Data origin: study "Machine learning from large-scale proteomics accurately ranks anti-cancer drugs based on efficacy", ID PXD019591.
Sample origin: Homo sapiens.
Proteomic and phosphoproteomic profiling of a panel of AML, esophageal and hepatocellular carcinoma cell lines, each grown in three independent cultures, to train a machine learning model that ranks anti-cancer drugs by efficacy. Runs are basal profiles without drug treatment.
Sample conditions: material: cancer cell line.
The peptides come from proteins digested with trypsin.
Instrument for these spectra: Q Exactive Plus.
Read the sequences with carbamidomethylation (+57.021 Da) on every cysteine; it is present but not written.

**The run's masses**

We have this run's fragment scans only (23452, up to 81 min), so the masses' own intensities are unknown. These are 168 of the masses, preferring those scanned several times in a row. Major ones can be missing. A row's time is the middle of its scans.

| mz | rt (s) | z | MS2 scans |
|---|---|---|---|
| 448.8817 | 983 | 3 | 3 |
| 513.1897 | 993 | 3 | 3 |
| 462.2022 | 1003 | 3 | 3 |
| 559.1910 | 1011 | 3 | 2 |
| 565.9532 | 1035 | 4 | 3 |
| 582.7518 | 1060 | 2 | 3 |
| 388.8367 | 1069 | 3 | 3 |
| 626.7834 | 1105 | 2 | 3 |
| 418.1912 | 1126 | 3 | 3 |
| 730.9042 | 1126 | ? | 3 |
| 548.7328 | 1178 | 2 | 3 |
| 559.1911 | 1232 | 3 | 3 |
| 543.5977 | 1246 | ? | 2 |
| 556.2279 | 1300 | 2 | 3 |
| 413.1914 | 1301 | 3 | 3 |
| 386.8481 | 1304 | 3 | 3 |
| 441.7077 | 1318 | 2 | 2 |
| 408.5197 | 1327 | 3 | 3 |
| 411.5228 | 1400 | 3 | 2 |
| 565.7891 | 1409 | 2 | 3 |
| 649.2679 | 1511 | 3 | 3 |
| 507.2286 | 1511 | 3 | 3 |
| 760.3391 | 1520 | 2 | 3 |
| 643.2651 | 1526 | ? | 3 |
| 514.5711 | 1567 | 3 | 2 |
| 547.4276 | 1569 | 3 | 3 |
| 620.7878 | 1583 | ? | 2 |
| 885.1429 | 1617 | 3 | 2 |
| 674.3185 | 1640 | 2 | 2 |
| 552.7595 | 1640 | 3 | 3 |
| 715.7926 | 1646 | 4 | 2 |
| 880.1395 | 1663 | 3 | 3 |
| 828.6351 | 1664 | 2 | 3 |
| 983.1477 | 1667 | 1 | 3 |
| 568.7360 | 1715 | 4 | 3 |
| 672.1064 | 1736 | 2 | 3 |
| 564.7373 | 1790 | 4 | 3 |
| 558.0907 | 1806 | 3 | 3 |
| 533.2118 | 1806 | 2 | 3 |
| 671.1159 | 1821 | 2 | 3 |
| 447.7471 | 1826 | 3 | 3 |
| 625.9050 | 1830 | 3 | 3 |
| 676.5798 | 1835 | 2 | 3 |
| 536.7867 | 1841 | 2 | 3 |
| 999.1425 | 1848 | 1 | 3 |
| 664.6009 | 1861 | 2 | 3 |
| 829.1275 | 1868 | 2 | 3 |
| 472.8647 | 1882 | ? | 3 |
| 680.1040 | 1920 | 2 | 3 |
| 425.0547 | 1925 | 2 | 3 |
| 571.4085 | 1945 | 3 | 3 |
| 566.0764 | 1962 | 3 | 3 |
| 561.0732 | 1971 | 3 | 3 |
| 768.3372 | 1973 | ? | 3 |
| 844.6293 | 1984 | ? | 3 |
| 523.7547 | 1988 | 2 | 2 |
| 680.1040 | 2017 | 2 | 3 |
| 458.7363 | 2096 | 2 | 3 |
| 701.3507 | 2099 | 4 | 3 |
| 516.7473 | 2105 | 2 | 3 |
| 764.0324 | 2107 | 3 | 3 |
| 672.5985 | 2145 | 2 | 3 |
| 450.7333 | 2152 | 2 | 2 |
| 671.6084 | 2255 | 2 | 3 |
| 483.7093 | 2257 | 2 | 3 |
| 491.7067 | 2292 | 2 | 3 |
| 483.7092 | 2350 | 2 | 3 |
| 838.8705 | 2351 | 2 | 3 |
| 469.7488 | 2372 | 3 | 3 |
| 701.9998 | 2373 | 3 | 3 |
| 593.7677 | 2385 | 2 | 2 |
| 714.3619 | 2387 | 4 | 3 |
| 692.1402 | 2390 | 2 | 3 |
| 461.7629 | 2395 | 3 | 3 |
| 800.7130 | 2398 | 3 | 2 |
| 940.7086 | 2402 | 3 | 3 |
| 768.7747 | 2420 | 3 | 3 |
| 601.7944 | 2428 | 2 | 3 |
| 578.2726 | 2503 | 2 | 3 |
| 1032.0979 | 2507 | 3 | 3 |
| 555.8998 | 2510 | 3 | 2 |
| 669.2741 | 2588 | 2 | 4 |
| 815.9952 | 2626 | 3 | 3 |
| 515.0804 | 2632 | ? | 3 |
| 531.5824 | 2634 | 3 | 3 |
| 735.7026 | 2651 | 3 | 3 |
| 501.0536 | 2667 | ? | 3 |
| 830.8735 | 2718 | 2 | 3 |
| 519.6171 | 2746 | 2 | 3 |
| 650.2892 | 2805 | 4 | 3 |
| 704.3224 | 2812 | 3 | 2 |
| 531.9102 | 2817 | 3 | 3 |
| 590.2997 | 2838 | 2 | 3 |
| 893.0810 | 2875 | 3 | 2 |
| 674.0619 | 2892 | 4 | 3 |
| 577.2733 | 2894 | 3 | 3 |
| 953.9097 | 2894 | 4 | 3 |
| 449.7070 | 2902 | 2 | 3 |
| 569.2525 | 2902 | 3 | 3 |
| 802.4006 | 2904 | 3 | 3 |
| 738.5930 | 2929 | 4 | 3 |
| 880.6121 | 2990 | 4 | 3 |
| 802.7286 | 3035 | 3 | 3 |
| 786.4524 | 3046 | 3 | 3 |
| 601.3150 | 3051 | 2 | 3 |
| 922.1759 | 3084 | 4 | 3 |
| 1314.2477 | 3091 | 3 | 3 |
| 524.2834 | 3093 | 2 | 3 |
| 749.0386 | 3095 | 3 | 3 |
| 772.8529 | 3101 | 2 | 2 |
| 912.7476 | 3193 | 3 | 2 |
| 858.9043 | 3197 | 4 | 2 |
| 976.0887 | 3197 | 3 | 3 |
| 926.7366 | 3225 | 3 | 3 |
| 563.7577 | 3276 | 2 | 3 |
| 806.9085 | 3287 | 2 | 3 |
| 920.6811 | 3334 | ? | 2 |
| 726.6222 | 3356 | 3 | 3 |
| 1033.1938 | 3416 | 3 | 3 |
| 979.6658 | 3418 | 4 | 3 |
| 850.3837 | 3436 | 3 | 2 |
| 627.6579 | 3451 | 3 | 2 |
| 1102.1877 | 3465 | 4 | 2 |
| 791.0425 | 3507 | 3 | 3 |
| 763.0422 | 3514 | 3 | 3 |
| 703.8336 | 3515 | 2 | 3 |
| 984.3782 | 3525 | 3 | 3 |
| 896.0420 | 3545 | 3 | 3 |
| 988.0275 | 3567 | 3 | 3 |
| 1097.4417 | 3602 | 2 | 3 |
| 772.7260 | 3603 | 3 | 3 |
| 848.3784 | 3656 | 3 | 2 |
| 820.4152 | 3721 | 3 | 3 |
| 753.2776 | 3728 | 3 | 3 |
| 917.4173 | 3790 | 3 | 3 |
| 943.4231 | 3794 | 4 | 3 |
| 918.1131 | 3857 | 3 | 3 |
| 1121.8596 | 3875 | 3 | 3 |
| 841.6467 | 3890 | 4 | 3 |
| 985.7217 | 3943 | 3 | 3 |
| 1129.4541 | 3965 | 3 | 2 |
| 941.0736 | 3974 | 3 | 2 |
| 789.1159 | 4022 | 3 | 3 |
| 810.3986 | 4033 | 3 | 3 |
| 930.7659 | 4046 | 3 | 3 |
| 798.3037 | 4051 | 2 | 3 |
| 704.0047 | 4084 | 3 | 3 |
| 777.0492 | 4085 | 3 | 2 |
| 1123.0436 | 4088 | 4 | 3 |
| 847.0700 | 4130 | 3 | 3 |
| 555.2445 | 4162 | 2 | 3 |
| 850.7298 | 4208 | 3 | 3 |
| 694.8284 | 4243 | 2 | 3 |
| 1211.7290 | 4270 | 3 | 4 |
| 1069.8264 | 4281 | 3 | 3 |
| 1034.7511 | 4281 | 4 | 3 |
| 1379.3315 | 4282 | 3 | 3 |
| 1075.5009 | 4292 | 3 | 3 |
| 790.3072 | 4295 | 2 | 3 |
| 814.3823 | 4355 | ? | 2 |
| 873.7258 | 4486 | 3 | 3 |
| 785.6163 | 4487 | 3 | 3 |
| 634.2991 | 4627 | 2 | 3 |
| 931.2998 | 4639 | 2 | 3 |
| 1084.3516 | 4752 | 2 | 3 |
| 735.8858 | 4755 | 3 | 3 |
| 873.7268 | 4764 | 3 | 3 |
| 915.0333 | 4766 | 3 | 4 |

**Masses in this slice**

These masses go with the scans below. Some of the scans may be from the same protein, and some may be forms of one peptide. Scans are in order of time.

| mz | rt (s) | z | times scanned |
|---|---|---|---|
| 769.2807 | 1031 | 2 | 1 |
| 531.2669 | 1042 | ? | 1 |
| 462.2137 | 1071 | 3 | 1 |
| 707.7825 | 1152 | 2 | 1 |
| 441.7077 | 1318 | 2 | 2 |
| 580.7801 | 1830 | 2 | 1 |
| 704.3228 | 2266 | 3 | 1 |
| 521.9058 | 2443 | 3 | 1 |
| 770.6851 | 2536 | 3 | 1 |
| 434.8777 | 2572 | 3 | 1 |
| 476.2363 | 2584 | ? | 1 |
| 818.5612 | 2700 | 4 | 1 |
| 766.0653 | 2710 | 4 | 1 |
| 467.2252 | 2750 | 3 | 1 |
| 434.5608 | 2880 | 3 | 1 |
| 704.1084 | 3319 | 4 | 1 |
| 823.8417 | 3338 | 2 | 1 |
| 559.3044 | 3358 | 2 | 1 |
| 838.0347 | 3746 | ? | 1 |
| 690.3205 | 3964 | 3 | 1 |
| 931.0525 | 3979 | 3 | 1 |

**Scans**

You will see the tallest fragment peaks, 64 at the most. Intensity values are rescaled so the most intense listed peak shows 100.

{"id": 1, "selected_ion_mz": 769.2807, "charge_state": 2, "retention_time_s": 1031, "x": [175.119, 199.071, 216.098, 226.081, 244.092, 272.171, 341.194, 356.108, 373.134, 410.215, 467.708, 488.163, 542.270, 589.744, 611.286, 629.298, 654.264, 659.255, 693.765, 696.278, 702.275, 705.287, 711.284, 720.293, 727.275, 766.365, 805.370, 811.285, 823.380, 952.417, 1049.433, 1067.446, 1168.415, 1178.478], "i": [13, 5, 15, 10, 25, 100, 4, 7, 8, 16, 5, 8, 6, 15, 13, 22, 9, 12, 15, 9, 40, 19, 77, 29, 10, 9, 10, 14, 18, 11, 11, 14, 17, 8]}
Assigned peaks:
y1	175.12
y2	272.17
y6	727.28
b2	244.09
b3	373.13
b4	488.16
b7	811.29
y3-H3PO4	341.19
y5-H3PO4	542.27
y6-H3PO4	629.30
y7-H3PO4	766.37
y8-H3PO4	823.38
y9-H3PO4	952.42
y10-H3PO4	1067.45
b2-H2O	226.08
b3-NH3	356.11
b11-H3PO4	1168.42
a2	216.10
precursor-H3PO4(2+)	720.29
First choice: NEEDEGHSNSS[+79.9663]PR 98%
Source protein: Heterogeneous nuclear ribonucleoprotein D0 (HNRNPD, Q14103)

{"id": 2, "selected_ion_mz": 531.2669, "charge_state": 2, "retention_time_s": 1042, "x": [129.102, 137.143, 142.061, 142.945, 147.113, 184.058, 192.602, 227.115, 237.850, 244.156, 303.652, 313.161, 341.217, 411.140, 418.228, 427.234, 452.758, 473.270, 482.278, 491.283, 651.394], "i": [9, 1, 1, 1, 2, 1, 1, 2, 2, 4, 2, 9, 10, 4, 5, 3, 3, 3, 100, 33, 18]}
Assigned peaks:
y1	147.11
y3	341.22
y6	651.39
b3	411.14
y1-H2O	129.10
b2-NH3	227.12
b3-H3PO4	313.16
precursor-H3PO4(2+)	482.28
First choice: SRS[+79.9663]PGRPPK 85%
Source protein: Delta(14)-sterol reductase LBR (LBR, Q14739)

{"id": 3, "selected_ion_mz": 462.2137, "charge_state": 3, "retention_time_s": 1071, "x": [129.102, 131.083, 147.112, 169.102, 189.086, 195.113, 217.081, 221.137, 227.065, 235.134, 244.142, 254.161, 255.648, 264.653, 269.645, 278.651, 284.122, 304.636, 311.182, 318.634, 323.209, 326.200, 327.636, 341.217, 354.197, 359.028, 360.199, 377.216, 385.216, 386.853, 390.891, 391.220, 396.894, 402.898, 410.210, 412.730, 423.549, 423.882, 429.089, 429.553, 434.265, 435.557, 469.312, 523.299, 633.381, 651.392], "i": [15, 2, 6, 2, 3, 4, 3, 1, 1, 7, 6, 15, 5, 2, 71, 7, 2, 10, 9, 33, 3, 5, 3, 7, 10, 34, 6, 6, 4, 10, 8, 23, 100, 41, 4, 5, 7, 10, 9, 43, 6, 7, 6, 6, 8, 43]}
Compared with scan 2, the neutral mass is about 323.10 Da heavier. Shared peaks include that scan's y1, y3 and y6.
Assigned peaks:
y1	147.11
y3	341.22
y6	651.39
y6(2+)	326.20
b2	244.14
b4(2+)	284.12
y1-H2O	129.10
y3-H2O	323.21
b4-H3PO4(2+)	235.13
b5-H3PO4(2+)	318.63
precursor-H3PO4(3+)	429.55
int PGR	311.18
First choice: SRS[+79.9663]RS[+79.9663]PGRPPK 75%; or S[+79.9663]RSRS[+79.9663]PGRPPK 25%
Source protein: Delta(14)-sterol reductase LBR (LBR, Q14739)

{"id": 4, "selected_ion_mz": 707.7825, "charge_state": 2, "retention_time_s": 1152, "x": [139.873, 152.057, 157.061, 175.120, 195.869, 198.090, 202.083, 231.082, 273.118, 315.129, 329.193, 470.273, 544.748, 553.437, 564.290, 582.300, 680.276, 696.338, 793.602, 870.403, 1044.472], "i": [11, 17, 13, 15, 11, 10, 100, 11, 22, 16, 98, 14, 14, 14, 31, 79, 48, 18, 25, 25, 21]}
Assigned peaks:
y1	175.12
y3	329.19
y6	680.28
b2	202.08
b3	273.12
y6-H3PO4	582.30
y7-H3PO4	696.34
y9-H3PO4	870.40
y11-H3PO4	1044.47
First choice: SNASSSSNPSS[+79.9663]PGR 90%; or SNASSSSNPS[+79.9663]SPGR 10%
Source protein: Sister chromatid cohesion protein PDS5 homolog B (PDS5B, Q9NTI5)

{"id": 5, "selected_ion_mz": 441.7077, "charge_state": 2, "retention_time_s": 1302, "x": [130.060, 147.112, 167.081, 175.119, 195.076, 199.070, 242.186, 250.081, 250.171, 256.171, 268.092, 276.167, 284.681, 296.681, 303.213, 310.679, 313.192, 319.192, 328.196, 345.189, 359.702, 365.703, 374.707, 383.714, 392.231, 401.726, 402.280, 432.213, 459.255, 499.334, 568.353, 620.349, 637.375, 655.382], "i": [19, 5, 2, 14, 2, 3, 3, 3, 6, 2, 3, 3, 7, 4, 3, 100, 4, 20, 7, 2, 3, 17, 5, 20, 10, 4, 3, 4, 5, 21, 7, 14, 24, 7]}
Assigned peaks:
y1	175.12
y2	303.21
y3	402.28
y4	499.33
y4(2+)	250.17
y5-H3PO4	568.35
y5-H3PO4(2+)	284.68
y6-H3PO4	655.38
y6-H3PO4(2+)	328.20
b2-H2O	199.07
First choice: [+42.0106]-SSS[+79.9663]PVKR 99%
Source protein: Transaldolase (TALDO1, P37837)

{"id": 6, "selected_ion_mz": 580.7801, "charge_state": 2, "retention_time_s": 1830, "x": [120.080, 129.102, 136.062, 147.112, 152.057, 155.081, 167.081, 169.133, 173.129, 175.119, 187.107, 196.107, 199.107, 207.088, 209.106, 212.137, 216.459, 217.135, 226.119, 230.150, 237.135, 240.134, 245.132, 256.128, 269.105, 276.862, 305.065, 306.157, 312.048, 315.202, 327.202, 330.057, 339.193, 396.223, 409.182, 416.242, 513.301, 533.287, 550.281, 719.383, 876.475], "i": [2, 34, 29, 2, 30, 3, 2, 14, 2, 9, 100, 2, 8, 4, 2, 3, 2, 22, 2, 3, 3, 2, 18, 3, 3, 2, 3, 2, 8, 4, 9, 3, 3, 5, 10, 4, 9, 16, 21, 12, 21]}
Assigned peaks:
y2	187.11
y3	315.20
y5	513.30
y7(2+)	409.18
b2	245.13
y7-H3PO4	719.38
b5-H3PO4	550.28
b8-H3PO4	876.48
a2	217.14
int PT	199.11
int TK-H2O	212.14
int TK	230.15
int VH	237.14
int HS[+79.9663]	305.07
int PTK	327.20
First choice: IMVHS[+79.9663]PTKPA 99%
Source protein: Deubiquitinase MYSM1 (MYSM1, Q5VVJ2)

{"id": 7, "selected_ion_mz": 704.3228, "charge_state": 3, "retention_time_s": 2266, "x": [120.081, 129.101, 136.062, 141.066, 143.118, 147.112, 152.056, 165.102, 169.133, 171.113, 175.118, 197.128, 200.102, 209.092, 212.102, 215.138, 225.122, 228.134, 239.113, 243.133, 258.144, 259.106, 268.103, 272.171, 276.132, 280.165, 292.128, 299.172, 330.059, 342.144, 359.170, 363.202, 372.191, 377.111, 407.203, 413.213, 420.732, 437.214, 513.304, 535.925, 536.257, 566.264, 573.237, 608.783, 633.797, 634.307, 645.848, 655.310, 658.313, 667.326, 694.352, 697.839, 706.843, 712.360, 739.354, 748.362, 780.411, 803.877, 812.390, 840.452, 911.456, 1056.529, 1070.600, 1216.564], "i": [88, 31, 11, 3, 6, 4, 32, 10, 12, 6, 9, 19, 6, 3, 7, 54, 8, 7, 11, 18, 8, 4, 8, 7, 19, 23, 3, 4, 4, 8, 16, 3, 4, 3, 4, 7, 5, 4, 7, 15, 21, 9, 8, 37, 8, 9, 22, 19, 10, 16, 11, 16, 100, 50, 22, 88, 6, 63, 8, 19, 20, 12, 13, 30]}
Assigned peaks:
y1	147.11
y3	413.21
y6	712.36
y7	840.45
y7(2+)	420.73
y9	1056.53
y10	1216.56
y10(2+)	608.78
y11(2+)	658.31
y12(2+)	706.84
b2	243.13
y1-H2O	129.10
y2-H2O	258.14
y6-H2O	694.35
y12-H2O(2+)	697.84
y13-H3PO4(2+)	748.36
y14-H3PO4(2+)	812.39
b2-H2O	225.12
b3-H2O	372.19
a2	215.14
int PV-CO	169.13
int PV	197.13
int TH	239.11
int FQ	276.13
int CTD	377.11
int PTTH	437.21
immonium F	120.08
First choice: ELFQT[+79.9663]PVCTDKPTTHEK 99%
Source protein: Proliferation marker protein Ki-67 (MKI67, P46013)

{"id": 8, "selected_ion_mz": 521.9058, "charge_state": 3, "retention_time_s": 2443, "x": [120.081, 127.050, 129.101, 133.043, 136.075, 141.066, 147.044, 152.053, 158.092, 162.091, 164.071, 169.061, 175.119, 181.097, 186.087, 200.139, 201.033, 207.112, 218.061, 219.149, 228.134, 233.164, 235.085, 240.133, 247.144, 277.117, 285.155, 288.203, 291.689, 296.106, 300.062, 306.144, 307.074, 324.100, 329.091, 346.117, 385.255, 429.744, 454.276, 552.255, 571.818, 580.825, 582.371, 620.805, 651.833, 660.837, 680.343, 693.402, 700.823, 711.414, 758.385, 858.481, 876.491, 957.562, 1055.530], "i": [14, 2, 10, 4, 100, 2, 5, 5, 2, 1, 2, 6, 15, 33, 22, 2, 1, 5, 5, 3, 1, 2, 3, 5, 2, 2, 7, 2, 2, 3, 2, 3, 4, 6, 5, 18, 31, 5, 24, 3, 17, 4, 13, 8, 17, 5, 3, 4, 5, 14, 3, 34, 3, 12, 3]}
Assigned peaks:
y1	175.12
y2	288.20
y3	385.26
y4	552.26
y5	680.34
y8	1055.53
y10(2+)	620.81
y11(2+)	700.82
b2	324.10
y1-NH3	158.09
y4-H3PO4	454.28
y5-H3PO4	582.37
y5-H3PO4(2+)	291.69
y6-H3PO4	711.41
y7-H3PO4	858.48
y7-H3PO4(2+)	429.74
y10-H3PO4(2+)	571.82
y11-H3PO4(2+)	651.83
a2	296.11
int GQ	186.09
int QV-CO	200.14
int CG	218.06
int VF-CO	219.15
int QV	228.13
int VF	247.14
int FE	277.12
int GQV	285.16
int CGQ	346.12
immonium F	120.08
immonium C(cam)	133.04
immonium Y	136.08
First choice: YCGQVFEKS[+79.9663]PLR 99%
Source protein: Large ribosomal subunit protein eL20 (RPL18A, Q02543)

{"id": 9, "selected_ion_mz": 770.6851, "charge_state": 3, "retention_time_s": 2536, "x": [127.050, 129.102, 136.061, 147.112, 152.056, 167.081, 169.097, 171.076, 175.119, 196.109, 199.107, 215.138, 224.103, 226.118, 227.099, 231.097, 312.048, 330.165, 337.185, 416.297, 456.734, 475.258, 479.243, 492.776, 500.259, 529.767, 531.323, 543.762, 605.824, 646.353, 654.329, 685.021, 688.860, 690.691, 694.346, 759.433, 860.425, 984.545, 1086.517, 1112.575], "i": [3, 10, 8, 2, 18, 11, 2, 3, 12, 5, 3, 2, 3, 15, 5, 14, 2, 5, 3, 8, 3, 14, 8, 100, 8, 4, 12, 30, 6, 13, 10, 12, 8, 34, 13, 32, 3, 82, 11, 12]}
Assigned peaks:
y1	175.12
y3	416.30
y4	531.32
y5	646.35
y6	759.43
y8	984.55
y8(2+)	492.78
y10(2+)	605.82
y12-H3PO4(2+)	688.86
b2-H3PO4	171.08
int PQ	226.12
First choice: TS[+79.9663]PLKDNPS[+79.9663]PEPQLDDIKR 90%; or T[+79.9663]SPLKDNPS[+79.9663]PEPQLDDIKR 10%
Source protein: ELL-associated factor 1 (EAF1, Q96JC9)

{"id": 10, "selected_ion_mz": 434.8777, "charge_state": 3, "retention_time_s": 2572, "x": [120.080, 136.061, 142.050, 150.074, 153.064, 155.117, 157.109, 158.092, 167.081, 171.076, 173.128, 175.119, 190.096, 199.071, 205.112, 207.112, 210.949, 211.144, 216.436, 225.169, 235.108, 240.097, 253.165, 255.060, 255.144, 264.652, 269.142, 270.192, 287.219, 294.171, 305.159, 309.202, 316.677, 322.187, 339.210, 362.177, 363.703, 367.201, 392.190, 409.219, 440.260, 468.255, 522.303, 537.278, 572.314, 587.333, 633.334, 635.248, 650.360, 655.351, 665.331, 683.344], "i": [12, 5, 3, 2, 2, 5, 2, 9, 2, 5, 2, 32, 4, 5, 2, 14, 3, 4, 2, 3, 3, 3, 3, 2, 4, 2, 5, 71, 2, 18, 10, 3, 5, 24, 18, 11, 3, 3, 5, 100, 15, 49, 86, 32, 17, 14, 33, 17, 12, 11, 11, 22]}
Assigned peaks:
y1	175.12
y2	322.19
y3	409.22
y3(2+)	205.11
y4	522.30
y5	650.36
b2	270.19
y1-H2O	157.11
y1-NH3	158.09
y2-NH3	305.16
y3-NH3	392.19
y5-NH3	633.33
y5-H2O(2+)	316.68
b2-NH3	253.17
b3-H3PO4	339.21
b4-H3PO4	468.26
b5-H2O	635.25
b6-H3PO4	683.34
int SF-CO	207.11
int SF	235.11
immonium F	120.08
First choice: RLS[+79.9663]ESQLSFR 98%
Source protein: RNA-binding protein 14 (RBM14, Q96PK6)

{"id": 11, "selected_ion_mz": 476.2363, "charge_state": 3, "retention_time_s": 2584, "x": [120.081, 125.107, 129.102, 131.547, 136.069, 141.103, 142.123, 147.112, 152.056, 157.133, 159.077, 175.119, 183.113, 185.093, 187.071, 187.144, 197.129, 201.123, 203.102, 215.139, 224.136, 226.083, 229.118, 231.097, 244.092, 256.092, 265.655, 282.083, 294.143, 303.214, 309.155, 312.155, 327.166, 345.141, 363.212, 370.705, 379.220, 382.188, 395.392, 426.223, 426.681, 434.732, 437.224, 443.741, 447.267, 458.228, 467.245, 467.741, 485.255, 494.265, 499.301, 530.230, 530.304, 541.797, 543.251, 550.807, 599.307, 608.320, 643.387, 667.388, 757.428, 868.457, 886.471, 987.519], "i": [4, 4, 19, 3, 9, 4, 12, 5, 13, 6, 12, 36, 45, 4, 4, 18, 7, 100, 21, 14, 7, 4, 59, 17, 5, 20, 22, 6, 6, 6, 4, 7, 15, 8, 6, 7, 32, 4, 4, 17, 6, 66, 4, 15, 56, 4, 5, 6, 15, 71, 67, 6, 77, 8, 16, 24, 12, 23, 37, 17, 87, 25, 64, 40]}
Assigned peaks:
y1	175.12
y2	303.21
y4	447.27
y4(2+)	224.14
y9(2+)	543.25
b2	229.12
y5-H3PO4	530.30
y5-H3PO4(2+)	265.66
y6-H3PO4	643.39
y7-H3PO4	757.43
y7-H3PO4(2+)	379.22
y8-H3PO4	886.47
y8-H3PO4(2+)	443.74
y9-H3PO4	987.52
y9-H3PO4(2+)	494.27
y10-H3PO4(2+)	550.81
y11-H3PO4(2+)	608.32
a2	201.12
int LT-CO	187.14
int LT-H2O	197.13
int TE-CO	203.10
int LT	215.14
int EN-H2O	226.08
int TE	231.10
int EN	244.09
int TEN	345.14
First choice: LDLTENLT[+79.9663]GSKR 99%
Source protein: Proliferation marker protein Ki-67 (MKI67, P46013)

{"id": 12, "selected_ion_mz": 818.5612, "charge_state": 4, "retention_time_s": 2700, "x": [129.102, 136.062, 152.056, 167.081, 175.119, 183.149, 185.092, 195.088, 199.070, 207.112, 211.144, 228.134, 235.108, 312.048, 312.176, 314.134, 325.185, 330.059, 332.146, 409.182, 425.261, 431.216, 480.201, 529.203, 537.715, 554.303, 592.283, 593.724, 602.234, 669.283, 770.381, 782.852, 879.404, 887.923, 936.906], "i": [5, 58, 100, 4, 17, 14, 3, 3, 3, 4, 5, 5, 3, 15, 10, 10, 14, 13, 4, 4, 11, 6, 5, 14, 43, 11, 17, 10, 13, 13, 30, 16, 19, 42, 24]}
Assigned peaks:
y1	175.12
y2	312.18
y3	425.26
y4	554.30
y6	770.38
b2	195.09
b3	332.15
b4	431.22
y16-H3PO4(2+)	936.91
b3-H2O	314.13
b9-H3PO4(2+)	480.20
b10-H3PO4(2+)	537.72
b11-H3PO4(2+)	602.23
int PLN	325.19
First choice: GHHVTDS[+79.9663]ENDEPLNLNAS[+79.9663]DS[+79.9663]ESEELHR 45%; or GHHVT[+79.9663]DSENDEPLNLNAS[+79.9663]DS[+79.9663]ESEELHR 30%
Source protein: Protein IWS1 homolog (IWS1, Q96ST2), if the peptide is right

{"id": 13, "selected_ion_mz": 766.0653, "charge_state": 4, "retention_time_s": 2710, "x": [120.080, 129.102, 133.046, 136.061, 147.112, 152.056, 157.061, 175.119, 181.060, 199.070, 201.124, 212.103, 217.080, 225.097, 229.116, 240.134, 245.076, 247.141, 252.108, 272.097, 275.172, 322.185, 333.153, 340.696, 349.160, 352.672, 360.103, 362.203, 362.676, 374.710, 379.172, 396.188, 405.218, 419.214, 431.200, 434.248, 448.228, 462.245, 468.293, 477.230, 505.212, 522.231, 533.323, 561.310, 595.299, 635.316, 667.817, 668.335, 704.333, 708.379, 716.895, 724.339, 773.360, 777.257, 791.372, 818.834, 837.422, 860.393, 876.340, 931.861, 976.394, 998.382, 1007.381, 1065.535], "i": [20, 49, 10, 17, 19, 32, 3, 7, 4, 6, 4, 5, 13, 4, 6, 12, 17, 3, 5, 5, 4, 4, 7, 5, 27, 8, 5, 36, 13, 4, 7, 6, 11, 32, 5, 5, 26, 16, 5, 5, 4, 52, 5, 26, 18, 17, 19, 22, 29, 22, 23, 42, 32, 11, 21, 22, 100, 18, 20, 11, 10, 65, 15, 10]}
Assigned peaks:
y1	147.11
y2	275.17
y3	362.20
y4	522.23
y5	635.32
b4	462.25
b5	561.31
b6	708.38
b7	837.42
b7(2+)	419.21
b9	1065.54
y1-H2O	129.10
y4-NH3	505.21
y6-H3PO4	704.33
y6-H3PO4(2+)	352.67
y7-H3PO4	791.37
y7-H3PO4(2+)	396.19
y17-H3PO4(2+)	1007.38
a4	434.25
int ID-CO	201.12
int PN	212.10
int DE-CO	217.08
int ID	229.12
int DE	245.08
int VF	247.14
int NH	252.11
int PNH	349.16
int DED	360.10
int PNHV	448.23
int PNHVF	595.30
int PNHVFE	724.34
immonium F	120.08
First choice: IPNHVFEIDEDCEKDEDSSS[+79.9663]LCSQK 90%; or IPNHVFEIDEDCEKDEDSS[+79.9663]SLCSQK 5%
Source protein: Dedicator of cytokinesis protein 11 (DOCK11, Q5JSL3)

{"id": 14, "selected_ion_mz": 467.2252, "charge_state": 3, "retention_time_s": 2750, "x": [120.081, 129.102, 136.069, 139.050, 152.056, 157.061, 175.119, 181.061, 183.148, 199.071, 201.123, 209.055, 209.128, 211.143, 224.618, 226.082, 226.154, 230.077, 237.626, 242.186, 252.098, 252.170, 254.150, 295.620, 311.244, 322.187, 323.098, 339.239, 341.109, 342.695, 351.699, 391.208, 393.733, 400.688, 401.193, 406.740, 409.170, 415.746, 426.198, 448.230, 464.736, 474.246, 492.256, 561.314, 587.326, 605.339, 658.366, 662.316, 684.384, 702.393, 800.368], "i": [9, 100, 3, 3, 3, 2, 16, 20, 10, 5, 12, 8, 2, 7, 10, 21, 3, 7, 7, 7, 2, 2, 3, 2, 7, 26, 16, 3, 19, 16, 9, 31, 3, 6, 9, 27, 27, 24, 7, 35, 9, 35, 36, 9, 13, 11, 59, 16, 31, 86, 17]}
Assigned peaks:
y1	175.12
y2	322.19
y4(2+)	295.62
y6	800.37
y6(2+)	400.69
y7(2+)	464.74
y3-H3PO4	391.21
y4-H3PO4	492.26
y5-H3PO4	605.34
y6-H3PO4	702.39
y6-H3PO4(2+)	351.70
y7-H3PO4(2+)	415.75
b2-H2O	226.08
b3-H2O	341.11
int IKP	339.24
immonium F	120.08
First choice: ENDIKPLTS[+79.9663]FR 95%
Source protein: Delta(14)-sterol reductase LBR (LBR, Q14739)

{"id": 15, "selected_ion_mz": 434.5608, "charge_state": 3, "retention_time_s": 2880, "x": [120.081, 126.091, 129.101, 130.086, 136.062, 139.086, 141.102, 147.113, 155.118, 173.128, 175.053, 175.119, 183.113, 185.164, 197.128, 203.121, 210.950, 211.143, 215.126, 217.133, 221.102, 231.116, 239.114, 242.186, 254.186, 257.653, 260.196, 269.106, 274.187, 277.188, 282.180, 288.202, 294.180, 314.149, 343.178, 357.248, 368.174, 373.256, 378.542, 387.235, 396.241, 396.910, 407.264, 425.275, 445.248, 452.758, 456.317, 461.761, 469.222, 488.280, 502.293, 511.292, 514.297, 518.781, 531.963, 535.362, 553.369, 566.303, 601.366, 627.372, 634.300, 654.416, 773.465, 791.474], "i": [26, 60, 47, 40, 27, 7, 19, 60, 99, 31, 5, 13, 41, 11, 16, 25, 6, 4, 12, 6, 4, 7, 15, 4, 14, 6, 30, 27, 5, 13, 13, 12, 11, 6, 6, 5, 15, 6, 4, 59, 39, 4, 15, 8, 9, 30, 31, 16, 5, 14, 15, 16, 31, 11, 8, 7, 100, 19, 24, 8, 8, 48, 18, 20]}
Assigned peaks:
y1	147.11
y2	260.20
y4	456.32
y5	553.37
y5(2+)	277.19
y6	654.42
y7	791.47
y7(2+)	396.24
y8(2+)	461.76
y9(2+)	511.29
y1-H2O	129.10
y1-NH3	130.09
y2-H2O	242.19
y7-H2O	773.47
y7-H2O(2+)	387.24
y8-H2O(2+)	452.76
y9-H2O(2+)	502.29
b2-H3PO4	183.11
b3-H3PO4	282.18
int PV	197.13
int VM-CO	203.12
int HT-H2O	221.10
int VM	231.12
int HT	239.11
int MH	269.11
int PPV	294.18
int VMH	368.17
int PPVL	407.26
int VMHT	469.22
First choice: S[+79.9663]LVMHTPPVLK 99%
Source protein: Proliferation marker protein Ki-67 (MKI67, P46013)

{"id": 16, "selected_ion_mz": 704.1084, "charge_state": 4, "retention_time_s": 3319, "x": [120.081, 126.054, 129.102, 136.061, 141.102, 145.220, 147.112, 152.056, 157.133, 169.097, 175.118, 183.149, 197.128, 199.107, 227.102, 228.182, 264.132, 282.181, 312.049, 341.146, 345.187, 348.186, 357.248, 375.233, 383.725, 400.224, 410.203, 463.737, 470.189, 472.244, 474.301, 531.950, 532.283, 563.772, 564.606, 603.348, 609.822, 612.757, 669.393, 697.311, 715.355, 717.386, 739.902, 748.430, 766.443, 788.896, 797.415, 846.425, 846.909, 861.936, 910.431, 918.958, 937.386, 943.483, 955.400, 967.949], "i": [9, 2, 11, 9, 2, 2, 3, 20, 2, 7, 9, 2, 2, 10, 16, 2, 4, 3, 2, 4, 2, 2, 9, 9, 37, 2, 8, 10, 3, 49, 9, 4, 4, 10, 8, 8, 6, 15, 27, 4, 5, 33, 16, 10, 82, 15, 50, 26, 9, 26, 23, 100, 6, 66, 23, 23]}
Assigned peaks:
y1	147.11
y3	357.25
y6	669.39
y7	766.44
y7(2+)	383.73
b12(2+)	715.36
b13(2+)	788.90
b14(3+)	564.61
b16(2+)	967.95
y1-H2O	129.10
y7-H2O	748.43
b2-NH3(2+)	120.08
b11-H3PO4(2+)	609.82
b13-H3PO4(2+)	739.90
b14-H3PO4(2+)	797.42
b15-H3PO4(2+)	861.94
b16-H3PO4(2+)	918.96
a2	228.18
int TP	199.11
int PE	227.10
int PPNT	410.20
First choice: RVS[+79.9663]FGGHLRPELFDENLPPNTPLK 90%
Source protein: Proliferation marker protein Ki-67 (MKI67, P46013)

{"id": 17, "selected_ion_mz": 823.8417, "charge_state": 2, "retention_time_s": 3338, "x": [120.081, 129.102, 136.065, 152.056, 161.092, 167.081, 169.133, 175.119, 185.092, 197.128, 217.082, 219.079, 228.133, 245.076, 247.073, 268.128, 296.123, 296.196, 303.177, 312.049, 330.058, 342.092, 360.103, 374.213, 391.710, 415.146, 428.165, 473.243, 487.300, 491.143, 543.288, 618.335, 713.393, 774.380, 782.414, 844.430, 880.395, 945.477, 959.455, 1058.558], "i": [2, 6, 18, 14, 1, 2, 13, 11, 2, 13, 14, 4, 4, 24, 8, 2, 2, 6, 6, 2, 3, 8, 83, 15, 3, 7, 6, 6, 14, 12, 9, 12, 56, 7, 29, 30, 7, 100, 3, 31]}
Assigned peaks:
y1	175.12
y2	303.18
y3	374.21
y4	487.30
y6	713.39
y7	880.40
b2	245.08
b3	360.10
b4	491.14
y7-H3PO4	782.41
y7-H3PO4(2+)	391.71
y8-H3PO4	945.48
y8-H3PO4(2+)	473.24
y9-H3PO4	1058.56
b3-H2O	342.09
a2	217.08
int DM-CO	219.08
int DM	247.07
First choice: DEDMLYS[+79.9663]PELAQR 99%
Source protein: WW domain-binding protein 11 (WBP11, Q9Y2W2)

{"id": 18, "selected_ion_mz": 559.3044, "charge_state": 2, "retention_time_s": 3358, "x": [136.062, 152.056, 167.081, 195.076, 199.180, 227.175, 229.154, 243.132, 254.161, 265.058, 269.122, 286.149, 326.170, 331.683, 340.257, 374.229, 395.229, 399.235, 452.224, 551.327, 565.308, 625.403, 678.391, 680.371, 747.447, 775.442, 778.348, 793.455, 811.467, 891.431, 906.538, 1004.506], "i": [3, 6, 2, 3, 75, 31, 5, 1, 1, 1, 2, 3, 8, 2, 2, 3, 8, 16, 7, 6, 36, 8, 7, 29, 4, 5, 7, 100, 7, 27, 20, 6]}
Assigned peaks:
y2	229.15
y6	778.35
y7	891.43
y8	1004.51
b2	227.18
b3	340.26
b5	625.40
y4-H3PO4	395.23
y5-H3PO4	551.33
y6-H3PO4	680.37
y7-H3PO4	793.46
y8-H3PO4	906.54
a2	199.18
int LE	243.13
int RP	254.16
int PS[+79.9663]	265.06
int ER	286.15
int LER	399.24
First choice: LLLERPS[+79.9663]PI 99%
Source protein: RNA-binding protein 15 (RBM15, Q96T37)

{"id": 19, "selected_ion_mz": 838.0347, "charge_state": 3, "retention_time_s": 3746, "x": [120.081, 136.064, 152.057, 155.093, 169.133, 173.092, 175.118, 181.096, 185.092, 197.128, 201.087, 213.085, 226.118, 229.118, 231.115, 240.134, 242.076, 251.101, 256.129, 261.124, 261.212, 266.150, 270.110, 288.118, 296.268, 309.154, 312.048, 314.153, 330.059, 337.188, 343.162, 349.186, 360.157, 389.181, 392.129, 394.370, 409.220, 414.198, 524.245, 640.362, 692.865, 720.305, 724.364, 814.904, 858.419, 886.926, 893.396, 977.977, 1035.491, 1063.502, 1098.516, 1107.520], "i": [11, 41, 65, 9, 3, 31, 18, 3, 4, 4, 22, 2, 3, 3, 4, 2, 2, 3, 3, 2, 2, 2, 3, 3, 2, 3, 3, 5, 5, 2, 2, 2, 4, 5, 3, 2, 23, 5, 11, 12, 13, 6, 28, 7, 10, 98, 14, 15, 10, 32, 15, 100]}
Assigned peaks:
y1	175.12
y3	409.22
y4	524.25
y6	724.36
y11(2+)	692.87
y13(2+)	814.90
y14(2+)	858.42
y15(2+)	886.93
b2	201.09
b3	288.12
y17-H3PO4(2+)	977.98
y18-H3PO4(2+)	1035.49
y20-H3PO4(2+)	1107.52
b3-H2O	270.11
a2	173.09
int DL	229.12
int YS	251.10
First choice: AESGDS[+79.9663]LGSEDRDLLYSIDAYR 99%
Source protein: Anillin (ANLN, Q9NQW6)

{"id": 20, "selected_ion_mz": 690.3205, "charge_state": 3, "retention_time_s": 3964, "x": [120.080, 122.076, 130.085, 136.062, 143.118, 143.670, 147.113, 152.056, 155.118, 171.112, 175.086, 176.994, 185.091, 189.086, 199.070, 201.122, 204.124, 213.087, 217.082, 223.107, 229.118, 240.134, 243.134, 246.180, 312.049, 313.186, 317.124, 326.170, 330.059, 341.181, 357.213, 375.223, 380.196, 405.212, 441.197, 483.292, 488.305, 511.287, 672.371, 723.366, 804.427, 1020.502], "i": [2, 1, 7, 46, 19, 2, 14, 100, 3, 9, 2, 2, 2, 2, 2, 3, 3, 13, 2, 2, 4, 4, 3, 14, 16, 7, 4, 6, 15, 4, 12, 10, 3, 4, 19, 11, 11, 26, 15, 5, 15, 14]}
Assigned peaks:
y1	147.11
y2	246.18
y3	375.22
y7(2+)	380.20
b2	229.12
b3	326.17
b4	441.20
y1-NH3	130.09
y3-H2O	357.21
a2	201.12
immonium F	120.08
First choice: LDPDAQKLDFS[+79.9663]SAEPEVK 45%; or LDPDAQKLDFSS[+79.9663]AEPEVK 30%
Source protein: Dedicator of cytokinesis protein 9 (DOCK9, Q9BZ29), if the peptide is right

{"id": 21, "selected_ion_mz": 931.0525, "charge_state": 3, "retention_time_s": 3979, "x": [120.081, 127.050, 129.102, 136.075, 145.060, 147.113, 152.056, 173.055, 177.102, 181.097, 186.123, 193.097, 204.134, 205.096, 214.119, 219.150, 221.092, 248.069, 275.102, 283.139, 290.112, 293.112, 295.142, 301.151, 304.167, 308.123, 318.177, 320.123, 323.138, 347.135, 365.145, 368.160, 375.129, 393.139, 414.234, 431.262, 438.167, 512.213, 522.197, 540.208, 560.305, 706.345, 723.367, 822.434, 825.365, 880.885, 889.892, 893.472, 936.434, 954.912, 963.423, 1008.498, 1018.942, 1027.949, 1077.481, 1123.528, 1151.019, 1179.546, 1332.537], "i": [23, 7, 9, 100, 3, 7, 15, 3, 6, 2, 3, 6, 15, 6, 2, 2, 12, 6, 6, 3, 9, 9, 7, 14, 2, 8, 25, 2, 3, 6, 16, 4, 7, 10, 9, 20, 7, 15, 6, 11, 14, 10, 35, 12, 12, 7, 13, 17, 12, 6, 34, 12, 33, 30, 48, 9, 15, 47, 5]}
Assigned peaks:
y1	147.11
y2	204.13
y3	318.18
y4	431.26
y5	560.31
y6	723.37
y7	822.43
y8	893.47
y9	1008.50
y10	1123.53
y1-H2O	129.10
y2-H2O	186.12
y3-NH3	301.15
y4-NH3	414.23
y6-NH3	706.35
y15-H3PO4(2+)	825.37
y16-H3PO4(2+)	889.89
y17-H3PO4(2+)	963.42
y18-H3PO4(2+)	1027.95
y19-H3PO4(2+)	1077.48
y20-H3PO4(2+)	1151.02
b4-NH3	375.13
b5-NH3	522.20
int GF-CO	177.10
int GY-CO	193.10
int GF	205.10
int GY	221.09
int YE-H2O	275.10
int YE	293.11
int GFV	304.17
int YGF	368.16
immonium F	120.08
immonium Y	136.08
First choice: NGYGFVEFEDS[+79.9663]RDADDAVYELNGK isolated at M+1 90%
Source protein: Serine/arginine-rich splicing factor 6 (SRSF6, Q13247)

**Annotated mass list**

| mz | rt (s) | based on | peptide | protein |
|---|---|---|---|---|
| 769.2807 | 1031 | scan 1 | NEEDEGHSNSS[+79.9663]PR | HNRNPD |
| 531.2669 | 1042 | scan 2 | SRS[+79.9663]PGRPPK | LBR |
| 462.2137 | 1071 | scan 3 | SRS[+79.9663]RS[+79.9663]PGRPPK (site uncertain) | LBR |
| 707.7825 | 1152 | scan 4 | SNASSSSNPSS[+79.9663]PGR (site uncertain) | PDS5B |
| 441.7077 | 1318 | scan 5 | [+42.0106]-SSS[+79.9663]PVKR | TALDO1 |
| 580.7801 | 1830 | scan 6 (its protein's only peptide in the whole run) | IMVHS[+79.9663]PTKPA | MYSM1 (rests on one peptide) |
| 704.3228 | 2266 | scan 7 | ELFQT[+79.9663]PVCTDKPTTHEK | MKI67 |
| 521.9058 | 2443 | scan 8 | YCGQVFEKS[+79.9663]PLR | RPL18A |
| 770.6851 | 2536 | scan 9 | TS[+79.9663]PLKDNPS[+79.9663]PEPQLDDIKR (site uncertain) | EAF1 |
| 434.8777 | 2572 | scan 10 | RLS[+79.9663]ESQLSFR | RBM14 |
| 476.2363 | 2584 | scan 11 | LDLTENLT[+79.9663]GSKR | MKI67 |
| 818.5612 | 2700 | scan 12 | GHHVTDS[+79.9663]ENDEPLNLNAS[+79.9663]DS[+79.9663]ESEELHR (only a guess) | IWS1, if the peptide is right |
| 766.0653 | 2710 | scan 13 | IPNHVFEIDEDCEKDEDSSS[+79.9663]LCSQK (site uncertain) | DOCK11 |
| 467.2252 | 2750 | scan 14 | ENDIKPLTS[+79.9663]FR | LBR |
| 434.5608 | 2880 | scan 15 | S[+79.9663]LVMHTPPVLK | MKI67 |
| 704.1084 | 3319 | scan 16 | RVS[+79.9663]FGGHLRPELFDENLPPNTPLK | MKI67 |
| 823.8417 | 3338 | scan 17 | DEDMLYS[+79.9663]PELAQR | WBP11 |
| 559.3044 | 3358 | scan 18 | LLLERPS[+79.9663]PI | RBM15 |
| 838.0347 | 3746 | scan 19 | AESGDS[+79.9663]LGSEDRDLLYSIDAYR | ANLN |
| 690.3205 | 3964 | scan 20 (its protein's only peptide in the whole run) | LDPDAQKLDFS[+79.9663]SAEPEVK (only a guess) | DOCK9, if the peptide is right (rests on one peptide) |
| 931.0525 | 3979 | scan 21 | NGYGFVEFEDS[+79.9663]RDADDAVYELNGK isolated at M+1 | SRSF6 |

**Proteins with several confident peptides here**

- Scans 2, 3 and 14: 3 peptides of Delta(14)-sterol reductase LBR (LBR, Q14739). These scans cover residues 51-61 and 82-92 of its 615 residues.
- Scans 7, 11, 15 and 16: 4 peptides of Proliferation marker protein Ki-67 (MKI67, P46013). These scans cover residues 505-528, 538-548, 1320-1331 and 1472-1488 of its 3256 residues.